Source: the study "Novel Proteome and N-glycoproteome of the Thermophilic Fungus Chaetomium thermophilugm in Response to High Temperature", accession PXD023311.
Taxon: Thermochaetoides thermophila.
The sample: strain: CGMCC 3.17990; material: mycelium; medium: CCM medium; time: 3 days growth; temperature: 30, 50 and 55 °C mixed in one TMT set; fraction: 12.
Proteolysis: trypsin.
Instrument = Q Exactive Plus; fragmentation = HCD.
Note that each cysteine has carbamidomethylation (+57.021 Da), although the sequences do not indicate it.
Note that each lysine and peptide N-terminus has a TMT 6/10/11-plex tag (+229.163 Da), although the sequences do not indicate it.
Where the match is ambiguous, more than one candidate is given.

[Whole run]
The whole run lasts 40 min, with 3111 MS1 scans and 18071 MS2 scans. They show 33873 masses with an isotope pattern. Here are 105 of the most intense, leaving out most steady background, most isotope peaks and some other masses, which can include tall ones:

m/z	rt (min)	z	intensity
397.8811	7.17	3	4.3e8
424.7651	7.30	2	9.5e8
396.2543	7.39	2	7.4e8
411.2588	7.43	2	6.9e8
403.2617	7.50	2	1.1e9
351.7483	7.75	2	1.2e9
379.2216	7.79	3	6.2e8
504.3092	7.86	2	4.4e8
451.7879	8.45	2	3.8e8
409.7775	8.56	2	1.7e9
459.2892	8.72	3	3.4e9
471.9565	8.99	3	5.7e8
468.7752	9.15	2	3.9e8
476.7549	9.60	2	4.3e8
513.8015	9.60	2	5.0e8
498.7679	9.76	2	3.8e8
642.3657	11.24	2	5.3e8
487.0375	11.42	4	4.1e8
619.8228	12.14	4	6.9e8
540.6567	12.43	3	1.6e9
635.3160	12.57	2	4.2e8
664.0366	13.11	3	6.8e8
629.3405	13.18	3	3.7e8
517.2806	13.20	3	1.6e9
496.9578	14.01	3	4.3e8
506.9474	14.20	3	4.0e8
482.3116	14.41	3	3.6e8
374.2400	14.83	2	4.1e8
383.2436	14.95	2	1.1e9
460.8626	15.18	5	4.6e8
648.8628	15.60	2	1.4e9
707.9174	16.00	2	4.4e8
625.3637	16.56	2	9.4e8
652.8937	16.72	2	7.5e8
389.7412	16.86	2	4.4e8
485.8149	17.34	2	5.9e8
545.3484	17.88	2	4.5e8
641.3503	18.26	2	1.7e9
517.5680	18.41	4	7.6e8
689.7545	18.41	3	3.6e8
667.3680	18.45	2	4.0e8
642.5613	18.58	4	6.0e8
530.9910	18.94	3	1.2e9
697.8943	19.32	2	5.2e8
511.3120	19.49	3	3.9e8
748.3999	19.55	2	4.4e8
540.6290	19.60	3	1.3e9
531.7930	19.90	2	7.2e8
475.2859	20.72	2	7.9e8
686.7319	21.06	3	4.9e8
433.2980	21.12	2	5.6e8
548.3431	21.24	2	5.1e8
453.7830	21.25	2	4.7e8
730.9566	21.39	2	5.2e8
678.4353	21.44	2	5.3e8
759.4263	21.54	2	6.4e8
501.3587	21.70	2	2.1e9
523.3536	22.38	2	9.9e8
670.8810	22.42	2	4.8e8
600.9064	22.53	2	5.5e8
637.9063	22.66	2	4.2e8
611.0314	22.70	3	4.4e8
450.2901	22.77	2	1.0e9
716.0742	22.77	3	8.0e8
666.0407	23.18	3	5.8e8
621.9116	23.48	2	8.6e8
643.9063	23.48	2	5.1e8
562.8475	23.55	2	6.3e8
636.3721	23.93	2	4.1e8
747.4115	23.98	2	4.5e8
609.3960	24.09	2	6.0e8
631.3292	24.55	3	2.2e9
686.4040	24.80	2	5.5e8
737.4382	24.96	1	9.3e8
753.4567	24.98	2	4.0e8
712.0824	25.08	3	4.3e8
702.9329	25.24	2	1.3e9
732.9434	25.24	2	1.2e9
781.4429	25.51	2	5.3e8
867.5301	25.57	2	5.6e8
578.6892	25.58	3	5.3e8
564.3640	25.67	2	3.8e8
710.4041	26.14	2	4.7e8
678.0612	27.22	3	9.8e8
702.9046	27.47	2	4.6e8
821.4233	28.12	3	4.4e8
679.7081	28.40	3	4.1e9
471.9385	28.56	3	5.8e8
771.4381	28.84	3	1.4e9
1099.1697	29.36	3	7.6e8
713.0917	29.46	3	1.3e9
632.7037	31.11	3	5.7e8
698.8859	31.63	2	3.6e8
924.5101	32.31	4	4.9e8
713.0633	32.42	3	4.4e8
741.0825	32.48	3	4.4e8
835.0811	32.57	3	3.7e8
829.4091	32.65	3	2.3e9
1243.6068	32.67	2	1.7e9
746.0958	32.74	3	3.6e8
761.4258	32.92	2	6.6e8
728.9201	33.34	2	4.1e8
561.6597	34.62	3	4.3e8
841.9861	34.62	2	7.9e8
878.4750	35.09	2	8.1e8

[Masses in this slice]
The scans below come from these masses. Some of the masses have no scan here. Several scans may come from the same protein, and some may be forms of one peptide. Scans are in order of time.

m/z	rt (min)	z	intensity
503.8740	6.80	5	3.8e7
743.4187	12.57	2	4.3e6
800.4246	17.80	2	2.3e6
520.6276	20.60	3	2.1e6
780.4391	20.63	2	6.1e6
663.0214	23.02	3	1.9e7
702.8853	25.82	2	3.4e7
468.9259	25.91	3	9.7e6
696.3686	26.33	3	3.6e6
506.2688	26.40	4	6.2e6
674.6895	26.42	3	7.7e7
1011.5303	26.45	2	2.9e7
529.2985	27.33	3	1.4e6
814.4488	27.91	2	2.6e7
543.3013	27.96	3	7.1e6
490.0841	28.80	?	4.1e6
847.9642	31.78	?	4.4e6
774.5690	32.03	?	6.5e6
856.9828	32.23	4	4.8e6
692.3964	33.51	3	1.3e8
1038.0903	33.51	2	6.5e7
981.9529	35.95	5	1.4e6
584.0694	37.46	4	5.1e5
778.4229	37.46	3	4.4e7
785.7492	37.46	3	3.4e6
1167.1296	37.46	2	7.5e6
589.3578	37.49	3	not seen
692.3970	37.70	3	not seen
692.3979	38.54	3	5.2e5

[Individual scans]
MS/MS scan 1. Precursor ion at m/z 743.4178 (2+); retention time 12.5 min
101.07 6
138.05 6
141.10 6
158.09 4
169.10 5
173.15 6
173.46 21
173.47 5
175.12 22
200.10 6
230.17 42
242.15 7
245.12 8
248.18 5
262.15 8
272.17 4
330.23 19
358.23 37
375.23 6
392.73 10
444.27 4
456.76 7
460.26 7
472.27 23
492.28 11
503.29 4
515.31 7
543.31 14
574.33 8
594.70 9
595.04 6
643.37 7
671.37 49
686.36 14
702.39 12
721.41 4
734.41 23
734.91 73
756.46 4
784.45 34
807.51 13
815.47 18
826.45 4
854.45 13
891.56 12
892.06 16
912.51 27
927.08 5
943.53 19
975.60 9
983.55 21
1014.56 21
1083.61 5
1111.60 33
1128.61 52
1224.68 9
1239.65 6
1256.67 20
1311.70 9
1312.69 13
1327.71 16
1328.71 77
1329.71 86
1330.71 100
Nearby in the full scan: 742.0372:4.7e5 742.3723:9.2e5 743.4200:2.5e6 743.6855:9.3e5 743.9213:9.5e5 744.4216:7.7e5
Identified fragments:
mz,ion
101.07,imm Q
158.09,y(1)-NH3
175.12,y(1)
200.10,internal AQ
230.17,intact tag
242.15,internal QL
245.12,y(2)-NH3
262.15,y(2)
330.23,a(1)
358.23,b(1)
375.23,y(3)
444.27,a(2)
472.27,b(2)
503.29,y(4)
515.31,a(3)
543.31,b(3)
574.33,y(5)
643.37,a(4)
671.37,b(4)
702.39,y(6)
734.41,precursor-H2O++
734.91,precursor-NH3++
756.46,a(5)
784.45,b(5)
815.47,y(7)
912.51,b(6)
943.53,y(8)
983.55,b(7)
1014.56,y(9)
1083.61,a(8)
1111.60,b(8)
1128.61,y(10)
1224.68,b(9)
Proposed peptides:
* QNAQLQAQISR [confident]
From: M protein repeat protein (CTHT_0066770, G0SGL6, Chaetomium thermophilum)

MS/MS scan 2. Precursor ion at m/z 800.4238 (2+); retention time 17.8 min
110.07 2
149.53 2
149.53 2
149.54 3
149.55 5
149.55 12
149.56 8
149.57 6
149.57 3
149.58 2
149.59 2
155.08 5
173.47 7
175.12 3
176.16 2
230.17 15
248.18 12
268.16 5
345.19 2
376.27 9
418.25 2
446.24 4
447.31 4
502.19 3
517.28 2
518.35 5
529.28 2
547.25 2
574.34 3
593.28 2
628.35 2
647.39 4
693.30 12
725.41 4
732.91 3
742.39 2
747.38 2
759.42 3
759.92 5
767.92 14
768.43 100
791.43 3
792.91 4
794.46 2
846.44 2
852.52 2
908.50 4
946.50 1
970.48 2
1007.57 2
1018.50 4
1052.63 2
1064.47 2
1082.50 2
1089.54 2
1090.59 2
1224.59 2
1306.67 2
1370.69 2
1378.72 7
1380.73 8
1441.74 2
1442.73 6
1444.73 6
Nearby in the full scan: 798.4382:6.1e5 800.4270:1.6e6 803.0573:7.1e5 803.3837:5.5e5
Identified fragments:
mz,ion
230.17,intact tag
376.27,y(1)
418.25,a(2)
446.24,b(2)
447.31,y(2)
518.35,y(3)
529.28,b(3)-CH4SO
593.28,b(3)
628.35,b(4)-CH4SO
647.39,y(4)
742.39,b(5)-CH4SO
768.43,precursor-CH4SO++
794.46,y(5)
908.50,y(6)
1007.57,y(7)
1018.50,b(7)-CH4SO
1082.50,b(7)
1089.54,b(8)-CH4SO
Proposed peptides:
* SEM[Oxidation]VNFEAAK [probable]
From: Coatomer subunit gamma (CTHT_0012100, G0S125, Chaetomium thermophilum)

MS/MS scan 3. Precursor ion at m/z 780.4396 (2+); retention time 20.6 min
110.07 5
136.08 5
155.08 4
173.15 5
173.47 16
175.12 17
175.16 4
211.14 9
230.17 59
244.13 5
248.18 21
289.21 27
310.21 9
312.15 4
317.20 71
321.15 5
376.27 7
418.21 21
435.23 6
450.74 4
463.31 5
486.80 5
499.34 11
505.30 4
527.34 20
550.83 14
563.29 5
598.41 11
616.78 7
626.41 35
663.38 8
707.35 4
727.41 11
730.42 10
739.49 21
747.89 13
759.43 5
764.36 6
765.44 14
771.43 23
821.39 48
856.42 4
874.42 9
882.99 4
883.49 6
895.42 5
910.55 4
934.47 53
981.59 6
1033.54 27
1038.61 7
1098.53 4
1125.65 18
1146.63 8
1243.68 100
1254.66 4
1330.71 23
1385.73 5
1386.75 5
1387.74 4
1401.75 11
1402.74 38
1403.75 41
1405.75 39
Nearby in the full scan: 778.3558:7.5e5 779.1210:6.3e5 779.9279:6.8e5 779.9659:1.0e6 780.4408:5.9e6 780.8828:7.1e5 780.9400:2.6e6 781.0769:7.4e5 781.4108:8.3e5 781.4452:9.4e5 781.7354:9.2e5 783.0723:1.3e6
Identified fragments:
mz,ion
136.08,imm Y
175.12,y(1)
211.14,internal PL
230.17,intact tag
289.21,a(1)
310.21,internal PLV
317.20,b(1)
321.15,y(2)-NH3
418.21,y(3)-NH3
435.23,y(3)
499.34,a(3)
527.34,b(3)
598.41,a(4)
626.41,b(4)
707.35,y(7)
739.49,b(5)
764.36,y(8)
771.43,precursor-H2O++
821.39,y(9)
910.55,b(8)
934.47,y(10)
981.59,b(9)
1033.54,y(11)
1038.61,b(10)
1125.65,b(11)
1146.63,y(12)
1243.68,y(13)
Proposed peptides:
* SPLVIGGGAGSPYR [confident]
From: LCCL domain-containing protein (CTHT_0017330, G0S2I3, Chaetomium thermophilum)

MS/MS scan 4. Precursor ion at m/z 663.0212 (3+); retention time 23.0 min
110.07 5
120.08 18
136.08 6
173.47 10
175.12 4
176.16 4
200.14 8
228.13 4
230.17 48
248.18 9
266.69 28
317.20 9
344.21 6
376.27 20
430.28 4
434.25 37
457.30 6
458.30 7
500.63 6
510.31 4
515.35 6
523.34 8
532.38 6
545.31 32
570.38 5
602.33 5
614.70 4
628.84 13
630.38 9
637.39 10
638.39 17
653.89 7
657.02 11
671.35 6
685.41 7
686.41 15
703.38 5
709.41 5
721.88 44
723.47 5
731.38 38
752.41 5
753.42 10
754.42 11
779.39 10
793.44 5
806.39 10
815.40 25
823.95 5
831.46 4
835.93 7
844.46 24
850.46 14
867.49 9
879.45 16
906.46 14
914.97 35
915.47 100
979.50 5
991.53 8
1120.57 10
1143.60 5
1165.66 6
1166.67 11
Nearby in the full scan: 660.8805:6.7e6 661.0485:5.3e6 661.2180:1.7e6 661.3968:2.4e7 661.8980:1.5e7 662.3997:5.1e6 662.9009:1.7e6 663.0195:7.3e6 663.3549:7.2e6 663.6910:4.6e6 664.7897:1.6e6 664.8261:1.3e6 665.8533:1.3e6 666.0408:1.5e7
Identified fragments:
mz,ion
120.08,imm F
136.08,imm Y
230.17,intact tag
266.69,y(2)++
317.20,b(1)
376.27,y(1)
430.28,b(2)
434.25,y(5)++
515.35,y(2)-NH3
532.38,y(2)
545.31,b(3)
602.33,b(4)
628.84,y(8)++
630.38,y(3)-NH3
657.02,precursor-H2O+++
703.38,a(5)
721.88,y(10)++
731.38,b(5)
779.39,y(11)++
793.44,y(4)-NH3
806.39,b(12)++
835.93,y(12)++
844.46,b(6)
850.46,y(5)-NH3
867.49,y(5)
979.50,y(6)-NH3
991.53,b(7)
1120.57,b(8)
1143.60,y(7)
Proposed peptides:
* SIDGEIFEGYDRK [confident]
From: Catalase-peroxidase (katG, G0SFS6, Chaetomium thermophilum)

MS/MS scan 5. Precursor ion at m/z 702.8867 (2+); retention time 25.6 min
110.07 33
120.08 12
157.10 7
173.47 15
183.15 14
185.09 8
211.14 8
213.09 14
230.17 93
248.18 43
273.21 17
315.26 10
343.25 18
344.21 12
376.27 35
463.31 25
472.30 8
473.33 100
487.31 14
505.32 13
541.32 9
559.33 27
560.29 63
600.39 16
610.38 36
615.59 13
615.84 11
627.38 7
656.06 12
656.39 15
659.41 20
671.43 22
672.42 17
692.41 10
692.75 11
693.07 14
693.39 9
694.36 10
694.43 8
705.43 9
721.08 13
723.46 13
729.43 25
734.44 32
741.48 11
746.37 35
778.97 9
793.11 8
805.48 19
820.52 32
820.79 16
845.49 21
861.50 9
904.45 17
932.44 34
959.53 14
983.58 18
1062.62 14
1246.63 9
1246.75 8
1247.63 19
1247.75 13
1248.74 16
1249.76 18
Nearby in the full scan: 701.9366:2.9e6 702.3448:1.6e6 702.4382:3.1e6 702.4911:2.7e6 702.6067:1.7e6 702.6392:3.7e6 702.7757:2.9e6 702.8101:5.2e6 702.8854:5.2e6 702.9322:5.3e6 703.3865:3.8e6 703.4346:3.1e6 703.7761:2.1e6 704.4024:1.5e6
Identified fragments:
mz,ion
230.17,intact tag
344.21,b(1)
376.27,y(1)
473.33,y(2)
560.29,b(3)
659.41,y(3)
746.37,b(4)
845.49,y(4)
904.45,a(5)
932.44,b(5)
Proposed peptides:
* NTDWWPK [confident]
From: Catalase-peroxidase (katG, G0SFS6, Chaetomium thermophilum)
Apparently also in the isolation window: LGSIAPNFK (2+, m/z 702.93): b(3) 487.31, b(4) 600.39, b(5) 671.43, y(4) 734.44, y(5) 805.48, y(8) 1062.62

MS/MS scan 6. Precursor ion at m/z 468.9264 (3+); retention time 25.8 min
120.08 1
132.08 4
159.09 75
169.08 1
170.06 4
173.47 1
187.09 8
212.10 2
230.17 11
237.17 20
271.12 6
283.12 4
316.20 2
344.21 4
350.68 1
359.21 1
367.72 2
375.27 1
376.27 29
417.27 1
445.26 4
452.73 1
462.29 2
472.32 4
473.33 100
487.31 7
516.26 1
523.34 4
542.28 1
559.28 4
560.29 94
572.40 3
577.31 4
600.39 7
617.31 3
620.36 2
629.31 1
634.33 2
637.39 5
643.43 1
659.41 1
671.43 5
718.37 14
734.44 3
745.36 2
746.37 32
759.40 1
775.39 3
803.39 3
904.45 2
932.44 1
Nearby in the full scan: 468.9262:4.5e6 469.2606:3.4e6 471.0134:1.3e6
Same neutral mass as scan 5, at another charge and at about the same time. Recurring here: that scan's b(1), b(3), b(4), b(5), y(1), y(2) and y(3).
Identified fragments:
mz,ion
159.09,imm W
230.17,intact tag
237.17,y(2)++
344.21,b(1)
376.27,y(1)
417.27,a(2)
445.26,b(2)
473.33,y(2)
542.28,b(3)-H2O
560.29,b(3)
659.41,y(3)
718.37,a(4)
746.37,b(4)
904.45,a(5)
932.44,b(5)
Proposed peptides:
* NTDWWPK [confident]
From: Catalase-peroxidase (katG, G0SFS6, Chaetomium thermophilum)
Apparently also in the isolation window: LGSIAPNFK (3+, m/z 468.96): b(3) 487.31, y(2) 523.34, b(4) 600.39, y(3) 637.39, b(5) 671.43, y(4) 734.44

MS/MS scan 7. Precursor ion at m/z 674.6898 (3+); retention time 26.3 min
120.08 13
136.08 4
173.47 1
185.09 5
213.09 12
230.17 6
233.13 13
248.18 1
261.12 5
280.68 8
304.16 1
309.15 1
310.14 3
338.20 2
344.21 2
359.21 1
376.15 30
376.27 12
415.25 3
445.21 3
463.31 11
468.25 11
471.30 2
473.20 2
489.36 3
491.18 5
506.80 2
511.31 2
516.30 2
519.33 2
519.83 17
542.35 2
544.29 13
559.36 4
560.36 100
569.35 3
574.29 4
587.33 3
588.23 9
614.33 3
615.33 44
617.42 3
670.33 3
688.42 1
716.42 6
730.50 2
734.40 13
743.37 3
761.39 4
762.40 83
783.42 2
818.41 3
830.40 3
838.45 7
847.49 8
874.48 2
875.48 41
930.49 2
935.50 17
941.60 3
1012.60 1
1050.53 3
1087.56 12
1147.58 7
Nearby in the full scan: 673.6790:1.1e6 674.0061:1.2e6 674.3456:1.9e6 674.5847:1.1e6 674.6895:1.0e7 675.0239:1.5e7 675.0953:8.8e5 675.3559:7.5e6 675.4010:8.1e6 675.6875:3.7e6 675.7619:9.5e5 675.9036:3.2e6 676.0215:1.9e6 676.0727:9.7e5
Identified fragments:
mz,ion
120.08,imm F
136.08,imm Y
185.09,internal PS
213.09,internal PD
230.17,intact tag
233.13,internal PY-CO
261.12,internal PY
280.68,y(3)++
310.14,internal PDP
338.20,y(4)++
344.21,b(1)
376.15,internal DPY
376.27,y(1)
415.25,b(2)
463.31,y(2)
468.25,y(6)++
473.20,internal PDPY
491.18,internal DPYD
516.30,a(3)
542.35,y(3)-H2O
544.29,b(3)
560.36,y(3)
574.29,y(8)++
587.33,a(4)
588.23,internal PDPYD
615.33,b(4)
734.40,a(5)
762.40,b(5)
838.45,y(5)
847.49,a(6)
875.48,b(6)
935.50,y(6)
1050.53,y(7)
1087.56,b(8)
1147.58,y(8)
Proposed peptides:
* NAEAFIPDPYDPSK [confident]
From: Catalase-peroxidase (katG, G0SFS6, Chaetomium thermophilum)

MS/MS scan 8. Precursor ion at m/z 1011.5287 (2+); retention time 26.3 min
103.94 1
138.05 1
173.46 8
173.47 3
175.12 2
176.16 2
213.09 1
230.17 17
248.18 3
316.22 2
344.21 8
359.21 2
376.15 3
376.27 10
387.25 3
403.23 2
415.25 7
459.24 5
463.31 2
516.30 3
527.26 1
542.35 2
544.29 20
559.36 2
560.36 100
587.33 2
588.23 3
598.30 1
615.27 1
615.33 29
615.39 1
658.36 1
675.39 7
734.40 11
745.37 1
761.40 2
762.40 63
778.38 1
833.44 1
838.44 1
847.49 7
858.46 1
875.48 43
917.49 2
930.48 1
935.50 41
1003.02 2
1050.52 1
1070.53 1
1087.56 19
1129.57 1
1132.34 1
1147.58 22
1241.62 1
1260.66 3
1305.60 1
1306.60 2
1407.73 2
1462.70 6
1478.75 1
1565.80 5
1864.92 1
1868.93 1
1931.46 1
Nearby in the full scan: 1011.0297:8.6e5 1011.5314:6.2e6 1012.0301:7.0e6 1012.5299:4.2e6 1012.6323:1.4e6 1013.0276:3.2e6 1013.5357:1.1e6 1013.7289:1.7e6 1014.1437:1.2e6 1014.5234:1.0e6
Same neutral mass as scan 7, at another charge and at about the same time. Shared peaks include scan 7's b(6), b(8), y(1), y(2), y(3), y(6), y(7) and y(8).
Identified fragments:
mz,ion
213.09,internal PD
230.17,intact tag
316.22,a(1)
344.21,b(1)
376.15,internal DPY
376.27,y(1)
387.25,a(2)
415.25,b(2)
463.31,y(2)
516.30,a(3)
527.26,b(3)-NH3
542.35,y(3)-H2O
544.29,b(3)
560.36,y(3)
587.33,a(4)
598.30,b(4)-NH3
615.33,b(4)
658.36,y(4)-NH3
675.39,y(4)
734.40,a(5)
745.37,b(5)-NH3
762.40,b(5)
847.49,a(6)
858.46,b(6)-NH3
875.48,b(6)
917.49,y(6)-H2O
935.50,y(6)
1003.02,precursor-NH3++
1050.52,y(7)
1070.53,b(8)-NH3
1087.56,b(8)
1129.57,y(8)-H2O
1147.58,y(8)
1260.66,y(9)
1407.73,y(10)
1462.70,b(11)
Proposed peptides:
* NAEAFIPDPYDPSK [confident]
From: Catalase-peroxidase (katG, G0SFS6, Chaetomium thermophilum)

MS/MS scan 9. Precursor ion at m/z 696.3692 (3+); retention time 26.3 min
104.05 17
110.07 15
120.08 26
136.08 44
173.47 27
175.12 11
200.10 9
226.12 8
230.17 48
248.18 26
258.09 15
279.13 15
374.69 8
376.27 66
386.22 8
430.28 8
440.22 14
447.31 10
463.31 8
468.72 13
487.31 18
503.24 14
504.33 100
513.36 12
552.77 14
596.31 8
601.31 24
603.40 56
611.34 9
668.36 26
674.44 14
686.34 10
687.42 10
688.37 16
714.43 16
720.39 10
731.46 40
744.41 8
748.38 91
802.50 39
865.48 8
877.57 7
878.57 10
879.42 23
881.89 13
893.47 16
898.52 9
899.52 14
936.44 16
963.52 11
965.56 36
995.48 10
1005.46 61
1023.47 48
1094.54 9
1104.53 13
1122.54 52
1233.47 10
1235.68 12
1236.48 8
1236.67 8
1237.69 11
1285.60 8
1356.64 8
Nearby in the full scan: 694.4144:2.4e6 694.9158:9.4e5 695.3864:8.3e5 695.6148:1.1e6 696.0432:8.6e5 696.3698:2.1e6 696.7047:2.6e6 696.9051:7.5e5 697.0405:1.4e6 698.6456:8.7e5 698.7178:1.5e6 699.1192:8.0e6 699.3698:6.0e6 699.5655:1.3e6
Identified fragments:
mz,ion
104.05,imm M
120.08,imm F
136.08,imm Y
200.10,internal AQ
230.17,intact tag
376.27,y(1)
487.31,y(2)-NH3
504.33,y(2)
601.31,b(5)
603.40,y(3)
714.43,y(4)-NH3
720.39,a(6)
731.46,y(4)
748.38,b(6)
802.50,y(5)
879.42,b(7)
936.44,b(8)
965.56,y(6)
995.48,a(9)
1005.46,b(9)-H2O
1023.47,b(9)
1094.54,a(10)
1104.53,b(10)-H2O
1122.54,b(10)
1285.60,b(11)
1356.64,b(12)
Proposed peptides:
* AGGEGFMGSVYAQVQK [confident]
From: Uncharacterized protein (CTHT_0042090, G0SAF5, Chaetomium thermophilum)

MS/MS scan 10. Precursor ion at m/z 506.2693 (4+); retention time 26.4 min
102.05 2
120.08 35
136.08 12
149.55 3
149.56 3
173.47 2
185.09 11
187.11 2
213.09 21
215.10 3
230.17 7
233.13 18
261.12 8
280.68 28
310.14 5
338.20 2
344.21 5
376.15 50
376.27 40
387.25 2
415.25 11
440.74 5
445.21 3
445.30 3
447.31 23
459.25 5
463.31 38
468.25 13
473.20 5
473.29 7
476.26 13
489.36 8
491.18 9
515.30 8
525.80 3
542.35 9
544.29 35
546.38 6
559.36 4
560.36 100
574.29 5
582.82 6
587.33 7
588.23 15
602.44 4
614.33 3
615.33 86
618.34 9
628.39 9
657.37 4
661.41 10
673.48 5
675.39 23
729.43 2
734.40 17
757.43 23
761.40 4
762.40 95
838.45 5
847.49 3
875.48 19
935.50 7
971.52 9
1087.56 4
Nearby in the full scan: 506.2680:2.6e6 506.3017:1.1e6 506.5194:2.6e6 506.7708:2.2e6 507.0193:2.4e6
Same neutral mass as scan 7, in a different charge state and at about the same time. Shared peaks include that scan's y(2), y(3), y(3)++, y(4)++, y(5), y(6), y(6)++ and y(8)++.
Identified fragments:
mz,ion
102.05,imm E
120.08,imm F
136.08,imm Y
185.09,internal PS
213.09,internal PD
230.17,intact tag
233.13,internal PY-CO
261.12,internal PY
280.68,y(3)++
310.14,internal PDP
338.20,y(4)++
344.21,b(1)
376.15,internal DPY
376.27,y(1)
387.25,a(2)
415.25,b(2)
445.30,y(2)-H2O
459.25,y(6)-H2O++
463.31,y(2)
468.25,y(6)++
473.20,internal PDPY
491.18,internal DPYD
542.35,y(3)-H2O
544.29,b(3)
560.36,y(3)
574.29,y(8)++
587.33,a(4)
588.23,internal PDPYD
615.33,b(4)
657.37,y(4)-H2O
675.39,y(4)
734.40,a(5)
762.40,b(5)
838.45,y(5)
847.49,a(6)
875.48,b(6)
935.50,y(6)
1087.56,b(8)
Proposed peptides:
* NAEAFIPDPYDPSK [confident]
From: Catalase-peroxidase (katG, G0SFS6, Chaetomium thermophilum)

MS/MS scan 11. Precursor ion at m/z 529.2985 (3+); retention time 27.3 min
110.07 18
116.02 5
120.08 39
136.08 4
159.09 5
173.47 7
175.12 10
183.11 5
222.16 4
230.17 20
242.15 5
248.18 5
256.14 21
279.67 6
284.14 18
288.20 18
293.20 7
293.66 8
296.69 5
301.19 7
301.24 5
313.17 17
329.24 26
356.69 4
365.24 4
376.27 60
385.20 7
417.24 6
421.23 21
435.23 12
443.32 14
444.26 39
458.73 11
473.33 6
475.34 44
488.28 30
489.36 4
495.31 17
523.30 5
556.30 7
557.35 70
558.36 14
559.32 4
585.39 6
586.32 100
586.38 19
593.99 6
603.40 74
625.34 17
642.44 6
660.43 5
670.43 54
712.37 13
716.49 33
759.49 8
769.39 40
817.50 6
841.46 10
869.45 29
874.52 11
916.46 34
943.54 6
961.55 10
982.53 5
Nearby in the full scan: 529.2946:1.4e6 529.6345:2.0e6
Identified fragments:
mz,ion
110.07,imm H
120.08,imm F
175.12,y(1)
230.17,intact tag
288.20,y(2)
301.24,a(1)
313.17,y(5)++
329.24,b(1)
356.69,y(6)++
385.20,y(7)++
417.24,y(3)
444.26,b(2)
458.73,y(8)++
488.28,y(4)
523.30,precursor-H2O+++
557.35,b(3)
625.34,y(5)
642.44,a(4)
670.43,b(4)
712.37,y(6)
769.39,y(7)
817.50,b(5)
874.52,b(6)
916.46,y(8)
943.54,b(7)-H2O
961.55,b(7)
Proposed peptides:
* VDLIFGSHAELR [confident]
From: Catalase-peroxidase (katG, G0SFS6, Chaetomium thermophilum)

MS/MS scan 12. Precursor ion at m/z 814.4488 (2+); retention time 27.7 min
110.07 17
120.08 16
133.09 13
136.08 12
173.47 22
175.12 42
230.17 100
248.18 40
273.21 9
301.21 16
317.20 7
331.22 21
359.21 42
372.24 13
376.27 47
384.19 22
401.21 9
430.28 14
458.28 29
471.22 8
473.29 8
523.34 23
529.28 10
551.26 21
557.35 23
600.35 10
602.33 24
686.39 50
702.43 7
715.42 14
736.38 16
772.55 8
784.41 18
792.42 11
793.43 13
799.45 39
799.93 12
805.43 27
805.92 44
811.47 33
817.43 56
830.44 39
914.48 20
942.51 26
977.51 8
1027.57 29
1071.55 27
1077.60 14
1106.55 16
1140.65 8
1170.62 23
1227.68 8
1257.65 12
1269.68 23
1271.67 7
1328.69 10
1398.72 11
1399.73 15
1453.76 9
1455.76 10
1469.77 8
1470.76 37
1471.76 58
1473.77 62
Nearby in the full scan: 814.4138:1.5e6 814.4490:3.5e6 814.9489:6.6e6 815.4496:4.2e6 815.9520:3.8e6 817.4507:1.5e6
Identified fragments:
mz,ion
175.12,y(1)
230.17,intact tag
331.22,a(1)
359.21,b(1)
384.19,y(3)-NH3
401.21,y(3)
430.28,a(2)
458.28,b(2)
471.22,y(4)-NH3
557.35,b(3)
686.39,b(4)
811.47,y(7)
817.43,b(5)
914.48,b(6)
942.51,y(8)
1027.57,b(7)
1071.55,y(9)
1140.65,b(8)
1170.62,y(10)
1227.68,b(9)
1269.68,y(11)
Proposed peptides:
* EVVEMPLLSPER [confident]
From: 26S proteasome regulatory subunit 7 homolog (CTHT_0054470, G0SBR1, Chaetomium thermophilum)

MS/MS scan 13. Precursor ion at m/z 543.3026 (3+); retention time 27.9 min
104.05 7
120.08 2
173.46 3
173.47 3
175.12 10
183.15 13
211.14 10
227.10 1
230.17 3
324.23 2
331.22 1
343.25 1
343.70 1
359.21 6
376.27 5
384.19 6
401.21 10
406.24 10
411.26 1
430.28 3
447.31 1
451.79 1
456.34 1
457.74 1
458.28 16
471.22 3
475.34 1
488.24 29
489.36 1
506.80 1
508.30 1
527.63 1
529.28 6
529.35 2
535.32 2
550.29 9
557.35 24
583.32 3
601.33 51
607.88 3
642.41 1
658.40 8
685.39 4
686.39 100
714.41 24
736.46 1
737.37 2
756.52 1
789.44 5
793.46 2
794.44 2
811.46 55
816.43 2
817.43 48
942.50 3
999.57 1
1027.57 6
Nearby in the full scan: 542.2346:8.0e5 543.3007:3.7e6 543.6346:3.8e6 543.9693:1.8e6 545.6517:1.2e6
Same neutral mass as scan 12, at another charge and at about the same time. The peaks in common include scan 12's b(3), b(4), b(5), b(7), y(1), y(3), y(7) and y(8).
Identified fragments:
mz,ion
104.05,imm M
175.12,y(1)
183.15,internal PL-CO
211.14,internal PL
227.10,internal PE
230.17,intact tag
324.23,internal PLL
331.22,a(1)
359.21,b(1)
384.19,y(3)-NH3
401.21,y(3)
406.24,y(7)++
411.26,internal PLLS
430.28,a(2)
458.28,b(2)
471.22,y(4)-NH3
488.24,y(4)
529.35,a(3)
557.35,b(3)
583.32,y(5)-H2O
601.33,y(5)
658.40,a(4)
686.39,b(4)
714.41,y(6)
789.44,a(5)
793.46,y(7)-H2O
794.44,y(7)-NH3
811.46,y(7)
817.43,b(5)
942.50,y(8)
999.57,a(7)
1027.57,b(7)
Proposed peptides:
* EVVEMPLLSPER [confident]
From: 26S proteasome regulatory subunit 7 homolog (CTHT_0054470, G0SBR1, Chaetomium thermophilum)

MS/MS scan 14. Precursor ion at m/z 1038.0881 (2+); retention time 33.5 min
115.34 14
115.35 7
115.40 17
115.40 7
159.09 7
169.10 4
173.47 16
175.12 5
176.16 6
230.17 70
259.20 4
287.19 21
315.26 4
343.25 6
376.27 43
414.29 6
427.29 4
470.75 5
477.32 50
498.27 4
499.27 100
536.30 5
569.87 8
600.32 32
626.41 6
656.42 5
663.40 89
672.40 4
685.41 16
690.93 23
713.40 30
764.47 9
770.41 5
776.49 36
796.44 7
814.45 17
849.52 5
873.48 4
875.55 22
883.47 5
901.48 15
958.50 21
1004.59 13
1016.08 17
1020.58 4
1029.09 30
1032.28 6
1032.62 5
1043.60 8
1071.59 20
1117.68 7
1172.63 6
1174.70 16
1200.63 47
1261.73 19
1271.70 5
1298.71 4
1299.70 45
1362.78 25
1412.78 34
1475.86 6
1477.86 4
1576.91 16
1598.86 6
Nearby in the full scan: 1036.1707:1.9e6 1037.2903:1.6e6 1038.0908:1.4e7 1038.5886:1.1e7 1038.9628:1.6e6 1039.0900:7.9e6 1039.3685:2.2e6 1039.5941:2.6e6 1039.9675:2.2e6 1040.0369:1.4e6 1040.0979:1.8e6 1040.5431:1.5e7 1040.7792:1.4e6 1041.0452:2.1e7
Identified fragments:
mz,ion
159.09,imm W
230.17,intact tag
259.20,a(1)
287.19,b(1)
376.27,y(1)
477.32,y(2)
499.27,b(3)
600.32,b(4)
663.40,y(3)
685.41,a(5)
713.40,b(5)
776.49,y(4)
796.44,b(6)-H2O
814.45,b(6)
873.48,a(7)
875.55,y(5)
883.47,b(7)-H2O
901.48,b(7)
958.50,b(8)
1004.59,y(6)
1029.09,precursor-H2O++
1043.60,a(9)
1071.59,b(9)
1117.68,y(7)
1172.63,a(10)
1174.70,y(8)
1200.63,b(10)
1261.73,y(9)
1271.70,a(11)
1299.70,b(11)
1362.78,y(10)
1412.78,b(12)
1475.86,y(11)
1576.91,y(12)
1598.86,b(13)
Proposed peptides:
* GPDTITSGLEVIWTK [confident]
From: Catalase-peroxidase (katG, G0SFS6, Chaetomium thermophilum)

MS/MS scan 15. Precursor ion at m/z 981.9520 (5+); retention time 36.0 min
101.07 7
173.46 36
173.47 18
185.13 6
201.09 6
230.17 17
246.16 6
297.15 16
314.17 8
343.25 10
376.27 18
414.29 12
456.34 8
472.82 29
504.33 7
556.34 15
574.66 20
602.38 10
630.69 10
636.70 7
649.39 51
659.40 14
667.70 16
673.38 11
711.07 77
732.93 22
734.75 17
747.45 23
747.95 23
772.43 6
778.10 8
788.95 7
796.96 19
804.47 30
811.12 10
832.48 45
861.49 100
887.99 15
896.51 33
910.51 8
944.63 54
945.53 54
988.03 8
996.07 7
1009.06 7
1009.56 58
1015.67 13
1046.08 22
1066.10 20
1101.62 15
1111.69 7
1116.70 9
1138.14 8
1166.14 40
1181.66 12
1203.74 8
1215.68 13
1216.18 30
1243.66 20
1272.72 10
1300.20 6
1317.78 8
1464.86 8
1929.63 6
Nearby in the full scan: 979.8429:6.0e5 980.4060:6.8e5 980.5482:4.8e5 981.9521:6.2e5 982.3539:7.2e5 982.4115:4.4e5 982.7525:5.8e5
Identified fragments:
mz,ion
101.07,imm Q
185.13,internal LA
201.09,internal AE
230.17,intact tag
297.15,internal APQ
314.17,internal LAE
343.25,b(1)
376.27,y(1)
414.29,b(2)
472.82,y(5)++
556.34,b(6)++
602.38,y(8)++
649.39,b(7)++
659.40,y(9)++
732.93,y(10)++
747.45,b(9)++
747.95,b(9)++ isotope
796.96,y(11)++
804.47,b(10)++
832.48,y(12)++
861.49,b(11)++
887.99,y(13)-NH3++
896.51,y(13)++
944.63,y(5)
945.53,b(13)++
1009.56,b(14)++
1015.67,y(6)
1046.08,y(16)++
1066.10,b(15)++
1101.62,b(16)++
1111.69,b(6)
1116.70,y(7)
1138.14,y(18)++
1166.14,b(17)++
1181.66,y(19)++
1203.74,y(8)
1215.68,b(18)++
1216.18,b(18)++ isotope
1317.78,y(9)
1464.86,y(10)
Proposed peptides:
* LAPQKDWPVNNPAQLAEVLSALEAVQAQFNSTAPGGKK via the M+1 peak [confident]
From: Catalase-peroxidase (katG, G0SFS6, Chaetomium thermophilum)

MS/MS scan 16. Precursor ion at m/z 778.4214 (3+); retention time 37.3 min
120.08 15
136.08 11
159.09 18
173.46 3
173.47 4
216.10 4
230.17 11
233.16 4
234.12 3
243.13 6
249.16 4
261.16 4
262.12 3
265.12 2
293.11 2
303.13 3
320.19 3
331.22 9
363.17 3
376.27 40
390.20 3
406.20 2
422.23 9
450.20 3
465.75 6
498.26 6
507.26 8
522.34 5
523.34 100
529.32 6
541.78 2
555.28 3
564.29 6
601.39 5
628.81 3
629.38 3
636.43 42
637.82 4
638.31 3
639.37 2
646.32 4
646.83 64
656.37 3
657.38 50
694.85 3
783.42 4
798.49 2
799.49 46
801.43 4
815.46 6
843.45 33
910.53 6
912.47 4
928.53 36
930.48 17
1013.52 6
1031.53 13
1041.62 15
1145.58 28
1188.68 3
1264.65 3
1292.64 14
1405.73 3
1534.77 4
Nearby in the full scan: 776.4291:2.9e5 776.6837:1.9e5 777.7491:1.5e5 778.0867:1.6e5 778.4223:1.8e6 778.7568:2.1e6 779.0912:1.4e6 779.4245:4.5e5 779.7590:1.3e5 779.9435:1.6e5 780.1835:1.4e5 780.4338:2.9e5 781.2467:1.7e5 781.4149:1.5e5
Identified fragments:
mz,ion
120.08,imm F
136.08,imm Y
159.09,imm W
216.10,internal TN
230.17,intact tag
233.16,internal FL-CO
234.12,internal NF-CO
243.13,internal LE
261.16,internal FL
262.12,internal NF
265.12,internal EY-CO
293.11,internal EY
303.13,internal STN
331.22,b(1)
363.17,internal TNF
376.27,y(1)
390.20,internal FLE
406.20,internal LEY
450.20,internal STNF
523.34,y(2)
529.32,b(3)
629.38,a(4)
636.43,y(3)
639.37,b(4)-H2O
657.38,b(4)
799.49,y(4)
815.46,a(5)
843.45,b(5)
910.53,y(5)-H2O
912.47,b(6)-H2O
928.53,y(5)
930.48,b(6)
1013.52,b(7)-H2O
1031.53,b(7)
1041.62,y(6)
1145.58,b(8)
1188.68,y(7)
1264.65,a(9)
1292.64,b(9)
1405.73,b(10)
1534.77,b(11)
Proposed peptides:
* TPTQWSTNFLEYLFK [confident]
From: Catalase-peroxidase (katG, G0SFS6, Chaetomium thermophilum)

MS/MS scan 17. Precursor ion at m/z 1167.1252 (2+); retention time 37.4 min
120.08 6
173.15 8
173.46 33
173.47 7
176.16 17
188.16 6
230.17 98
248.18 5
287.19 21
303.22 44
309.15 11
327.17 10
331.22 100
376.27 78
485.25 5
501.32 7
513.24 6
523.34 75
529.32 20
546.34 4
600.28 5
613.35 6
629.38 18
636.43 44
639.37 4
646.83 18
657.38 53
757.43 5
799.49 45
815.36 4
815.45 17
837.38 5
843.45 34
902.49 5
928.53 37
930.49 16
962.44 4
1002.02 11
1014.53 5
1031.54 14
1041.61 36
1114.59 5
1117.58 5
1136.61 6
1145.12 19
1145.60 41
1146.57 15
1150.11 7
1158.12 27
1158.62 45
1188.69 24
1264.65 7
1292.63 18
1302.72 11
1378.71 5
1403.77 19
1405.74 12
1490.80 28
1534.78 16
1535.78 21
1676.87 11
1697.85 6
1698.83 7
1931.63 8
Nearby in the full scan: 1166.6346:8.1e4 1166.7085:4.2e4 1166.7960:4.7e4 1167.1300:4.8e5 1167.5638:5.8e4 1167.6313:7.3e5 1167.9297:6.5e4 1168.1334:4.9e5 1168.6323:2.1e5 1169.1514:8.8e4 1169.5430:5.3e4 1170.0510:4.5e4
Same neutral mass as scan 16, at another charge and at about the same time. Shared peaks include that scan's b(11), y(1), y(2), y(3), y(4), y(5), y(6) and y(7).
Identified fragments:
mz,ion
120.08,imm F
230.17,intact tag
303.22,a(1)
309.15,internal PTQ-H2O
327.17,internal PTQ
331.22,b(1)
376.27,y(1)
501.32,a(3)
513.24,internal PTQW
523.34,y(2)
529.32,b(3)
600.28,internal PTQWS
629.38,a(4)
636.43,y(3)
639.37,b(4)-H2O
657.38,b(4)
799.49,y(4)
815.45,a(5)
843.45,b(5)
902.49,a(6)
928.53,y(5)
930.49,b(6)
1002.02,y(14)++
1031.54,b(7)
1041.61,y(6)
1158.12,precursor-H2O++
1158.62,precursor-NH3++
1188.69,y(7)
1264.65,a(9)
1292.63,b(9)
1302.72,y(8)
1403.77,y(9)
1405.74,b(10)
1490.80,y(10)
1534.78,b(11)
1535.78,b(11) isotope
1676.87,y(11)
Proposed peptides:
* TPTQWSTNFLEYLFK [confident]
From: Catalase-peroxidase (katG, G0SFS6, Chaetomium thermophilum)

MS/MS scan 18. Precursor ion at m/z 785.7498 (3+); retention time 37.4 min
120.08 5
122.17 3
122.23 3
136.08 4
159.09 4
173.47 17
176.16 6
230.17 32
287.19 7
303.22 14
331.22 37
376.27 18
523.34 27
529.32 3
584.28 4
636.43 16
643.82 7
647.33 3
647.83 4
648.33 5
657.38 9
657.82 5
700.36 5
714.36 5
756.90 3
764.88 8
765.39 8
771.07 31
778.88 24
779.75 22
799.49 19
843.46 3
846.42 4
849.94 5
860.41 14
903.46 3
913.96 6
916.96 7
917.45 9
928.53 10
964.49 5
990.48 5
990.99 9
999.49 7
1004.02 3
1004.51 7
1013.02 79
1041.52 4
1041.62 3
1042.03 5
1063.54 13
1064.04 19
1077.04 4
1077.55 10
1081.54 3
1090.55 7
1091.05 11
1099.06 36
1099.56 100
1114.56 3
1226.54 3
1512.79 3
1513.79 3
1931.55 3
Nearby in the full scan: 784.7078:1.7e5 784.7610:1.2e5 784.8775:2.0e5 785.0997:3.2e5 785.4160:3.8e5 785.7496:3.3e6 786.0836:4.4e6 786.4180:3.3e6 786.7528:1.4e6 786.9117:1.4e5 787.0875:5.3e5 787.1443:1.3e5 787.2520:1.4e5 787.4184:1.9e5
Identified fragments: no ion series assigned
Proposed peptides: no confident match

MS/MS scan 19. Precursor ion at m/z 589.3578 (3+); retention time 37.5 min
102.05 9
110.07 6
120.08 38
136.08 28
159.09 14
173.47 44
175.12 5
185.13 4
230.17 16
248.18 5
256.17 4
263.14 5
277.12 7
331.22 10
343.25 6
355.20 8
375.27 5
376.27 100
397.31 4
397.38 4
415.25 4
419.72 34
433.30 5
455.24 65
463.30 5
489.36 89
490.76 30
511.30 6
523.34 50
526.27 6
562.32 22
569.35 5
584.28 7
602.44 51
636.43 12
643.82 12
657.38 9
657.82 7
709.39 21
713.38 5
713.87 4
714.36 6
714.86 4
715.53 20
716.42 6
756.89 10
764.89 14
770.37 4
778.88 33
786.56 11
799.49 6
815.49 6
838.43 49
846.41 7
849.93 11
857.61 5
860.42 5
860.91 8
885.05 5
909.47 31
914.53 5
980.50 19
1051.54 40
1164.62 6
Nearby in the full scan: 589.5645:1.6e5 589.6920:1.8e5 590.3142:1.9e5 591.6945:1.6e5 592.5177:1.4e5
Identified fragments:
mz,ion
102.05,imm E
120.08,imm F
185.13,internal AL
230.17,intact tag
256.17,internal AAL
277.12,internal FE
376.27,y(1)
415.25,b(2)
489.36,y(2)
562.32,b(3)
602.44,y(3)
709.39,b(4)
715.53,y(4)
786.56,y(5)
838.43,b(5)
857.61,y(6)
909.47,b(6)
980.50,b(7)
1051.54,b(8)
1164.62,b(9)
Proposed peptides:
* NAFFEAAALLLK [confident]
From: Putative specific RNA polymerase II transcription factor (CTHT_0041170, G0SA66, Chaetomium thermophilum)

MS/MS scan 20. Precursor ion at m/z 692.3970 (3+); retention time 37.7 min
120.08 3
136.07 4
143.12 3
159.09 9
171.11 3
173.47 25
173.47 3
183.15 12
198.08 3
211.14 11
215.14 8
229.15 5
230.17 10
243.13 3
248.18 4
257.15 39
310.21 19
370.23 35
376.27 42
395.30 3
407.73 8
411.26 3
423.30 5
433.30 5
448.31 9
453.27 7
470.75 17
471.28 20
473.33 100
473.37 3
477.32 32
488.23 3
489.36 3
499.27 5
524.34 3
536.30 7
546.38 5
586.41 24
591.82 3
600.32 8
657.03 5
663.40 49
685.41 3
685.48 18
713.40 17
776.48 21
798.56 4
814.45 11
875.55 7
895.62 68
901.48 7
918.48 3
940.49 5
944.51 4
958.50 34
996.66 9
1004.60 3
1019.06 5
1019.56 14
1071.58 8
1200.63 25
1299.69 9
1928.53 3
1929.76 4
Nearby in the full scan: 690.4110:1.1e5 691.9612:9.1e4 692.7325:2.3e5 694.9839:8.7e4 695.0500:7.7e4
Same neutral mass as scan 14, in a different charge state, but 4 min later. The peaks in common include that scan's b(10), b(11), y(1), y(2), y(3), y(4), y(5) and y(6).
Identified fragments:
mz,ion
159.09,imm W
230.17,intact tag
376.27,y(1)
477.32,y(2)
499.27,b(3)
600.32,b(4)
663.40,y(3)
685.41,a(5)
713.40,b(5)
776.48,y(4)
814.45,b(6)
875.55,y(5)
901.48,b(7)
940.49,b(8)-H2O
958.50,b(8)
1004.60,y(6)
1071.58,b(9)
1200.63,b(10)
1299.69,b(11)
Proposed peptides:
* GPDTITSGLEVIWTK [confident]
From: Catalase-peroxidase (katG, G0SFS6, Chaetomium thermophilum)

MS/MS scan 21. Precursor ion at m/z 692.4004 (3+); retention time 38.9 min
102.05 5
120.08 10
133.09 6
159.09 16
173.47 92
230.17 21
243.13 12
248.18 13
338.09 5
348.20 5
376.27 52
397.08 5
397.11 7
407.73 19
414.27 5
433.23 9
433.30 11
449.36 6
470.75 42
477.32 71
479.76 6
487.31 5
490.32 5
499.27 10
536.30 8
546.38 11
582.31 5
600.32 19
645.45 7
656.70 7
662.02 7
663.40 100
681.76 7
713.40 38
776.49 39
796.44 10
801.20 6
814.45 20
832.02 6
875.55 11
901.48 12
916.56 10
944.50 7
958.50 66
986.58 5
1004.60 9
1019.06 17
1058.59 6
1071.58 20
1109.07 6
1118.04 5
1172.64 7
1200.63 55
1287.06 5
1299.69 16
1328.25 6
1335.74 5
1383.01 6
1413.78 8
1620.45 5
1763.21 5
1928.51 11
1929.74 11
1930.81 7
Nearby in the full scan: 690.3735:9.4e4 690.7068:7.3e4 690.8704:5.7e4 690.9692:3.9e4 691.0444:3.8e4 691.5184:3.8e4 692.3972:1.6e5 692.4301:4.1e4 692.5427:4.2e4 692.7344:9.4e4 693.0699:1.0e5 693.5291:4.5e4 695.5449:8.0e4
The same precursor as scan 20. Recurring here: that scan's b(10), b(11), y(1), y(2), y(3), y(4), y(5) and y(6).
Identified fragments:
mz,ion
102.05,imm E
159.09,imm W
230.17,intact tag
243.13,internal LE
376.27,y(1)
477.32,y(2)
499.27,b(3)
582.31,b(4)-H2O
600.32,b(4)
663.40,y(3)
713.40,b(5)
776.49,y(4)
796.44,b(6)-H2O
814.45,b(6)
875.55,y(5)
901.48,b(7)
958.50,b(8)
986.58,y(6)-H2O
1004.60,y(6)
1071.58,b(9)
1172.64,a(10)
1200.63,b(10)
1299.69,b(11)
Proposed peptides:
* GPDTITSGLEVIWTK [probable]
From: Catalase-peroxidase (katG, G0SFS6, Chaetomium thermophilum)

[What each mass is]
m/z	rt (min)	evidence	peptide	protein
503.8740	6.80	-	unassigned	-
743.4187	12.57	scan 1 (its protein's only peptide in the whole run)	QNAQLQAQISR	M protein repeat protein (G0SGL6) (rests on one peptide)
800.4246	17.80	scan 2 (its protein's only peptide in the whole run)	SEM[Oxidation]VNFEAAK	Coatomer subunit gamma (G0S125) (rests on one peptide)
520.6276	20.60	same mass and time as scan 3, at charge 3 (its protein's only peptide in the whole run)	SPLVIGGGAGSPYR	LCCL domain-containing protein (G0S2I3) (rests on one peptide)
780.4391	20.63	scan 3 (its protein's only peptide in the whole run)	SPLVIGGGAGSPYR	LCCL domain-containing protein (G0S2I3) (rests on one peptide)
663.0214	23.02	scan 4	SIDGEIFEGYDRK	katG
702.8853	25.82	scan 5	NTDWWPK	katG
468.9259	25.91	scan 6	NTDWWPK	katG
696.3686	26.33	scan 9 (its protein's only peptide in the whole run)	AGGEGFMGSVYAQVQK	Uncharacterized protein (G0SAF5) (rests on one peptide)
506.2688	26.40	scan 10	NAEAFIPDPYDPSK	katG
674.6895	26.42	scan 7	NAEAFIPDPYDPSK	katG
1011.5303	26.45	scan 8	NAEAFIPDPYDPSK	katG
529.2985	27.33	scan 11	VDLIFGSHAELR	katG
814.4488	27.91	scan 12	EVVEMPLLSPER	26S proteasome regulatory subunit 7 homolog (G0SBR1)
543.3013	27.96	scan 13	EVVEMPLLSPER	26S proteasome regulatory subunit 7 homolog (G0SBR1)
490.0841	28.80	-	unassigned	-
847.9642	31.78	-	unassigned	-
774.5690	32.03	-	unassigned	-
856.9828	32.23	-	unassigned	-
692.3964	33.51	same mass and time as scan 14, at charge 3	GPDTITSGLEVIWTK	katG
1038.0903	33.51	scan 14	GPDTITSGLEVIWTK	katG
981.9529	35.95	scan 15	LAPQKDWPVNNPAQLAEVLSALEAVQAQFNSTAPGGKK via the M+1 peak	katG
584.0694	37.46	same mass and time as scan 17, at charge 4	TPTQWSTNFLEYLFK	katG
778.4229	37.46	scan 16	TPTQWSTNFLEYLFK	katG
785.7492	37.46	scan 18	unassigned	-
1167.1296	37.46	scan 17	TPTQWSTNFLEYLFK	katG
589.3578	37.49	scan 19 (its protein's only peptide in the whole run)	NAFFEAAALLLK	Putative specific RNA polymerase II transcription factor (G0SA66) (rests on one peptide)
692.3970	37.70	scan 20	GPDTITSGLEVIWTK	katG
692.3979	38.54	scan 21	GPDTITSGLEVIWTK	katG

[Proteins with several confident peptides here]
- Scans 4, 5, 6, 7, 8, 10, 11, 14, 15, 16, 17, 20 and 21: 7 peptides of Catalase-peroxidase (katG, G0SFS6, Chaetomium thermophilum). These scans cover residues 18-24, 298-327, 346-359, 487-524, 652-664 and 675-686 of its 723 residues.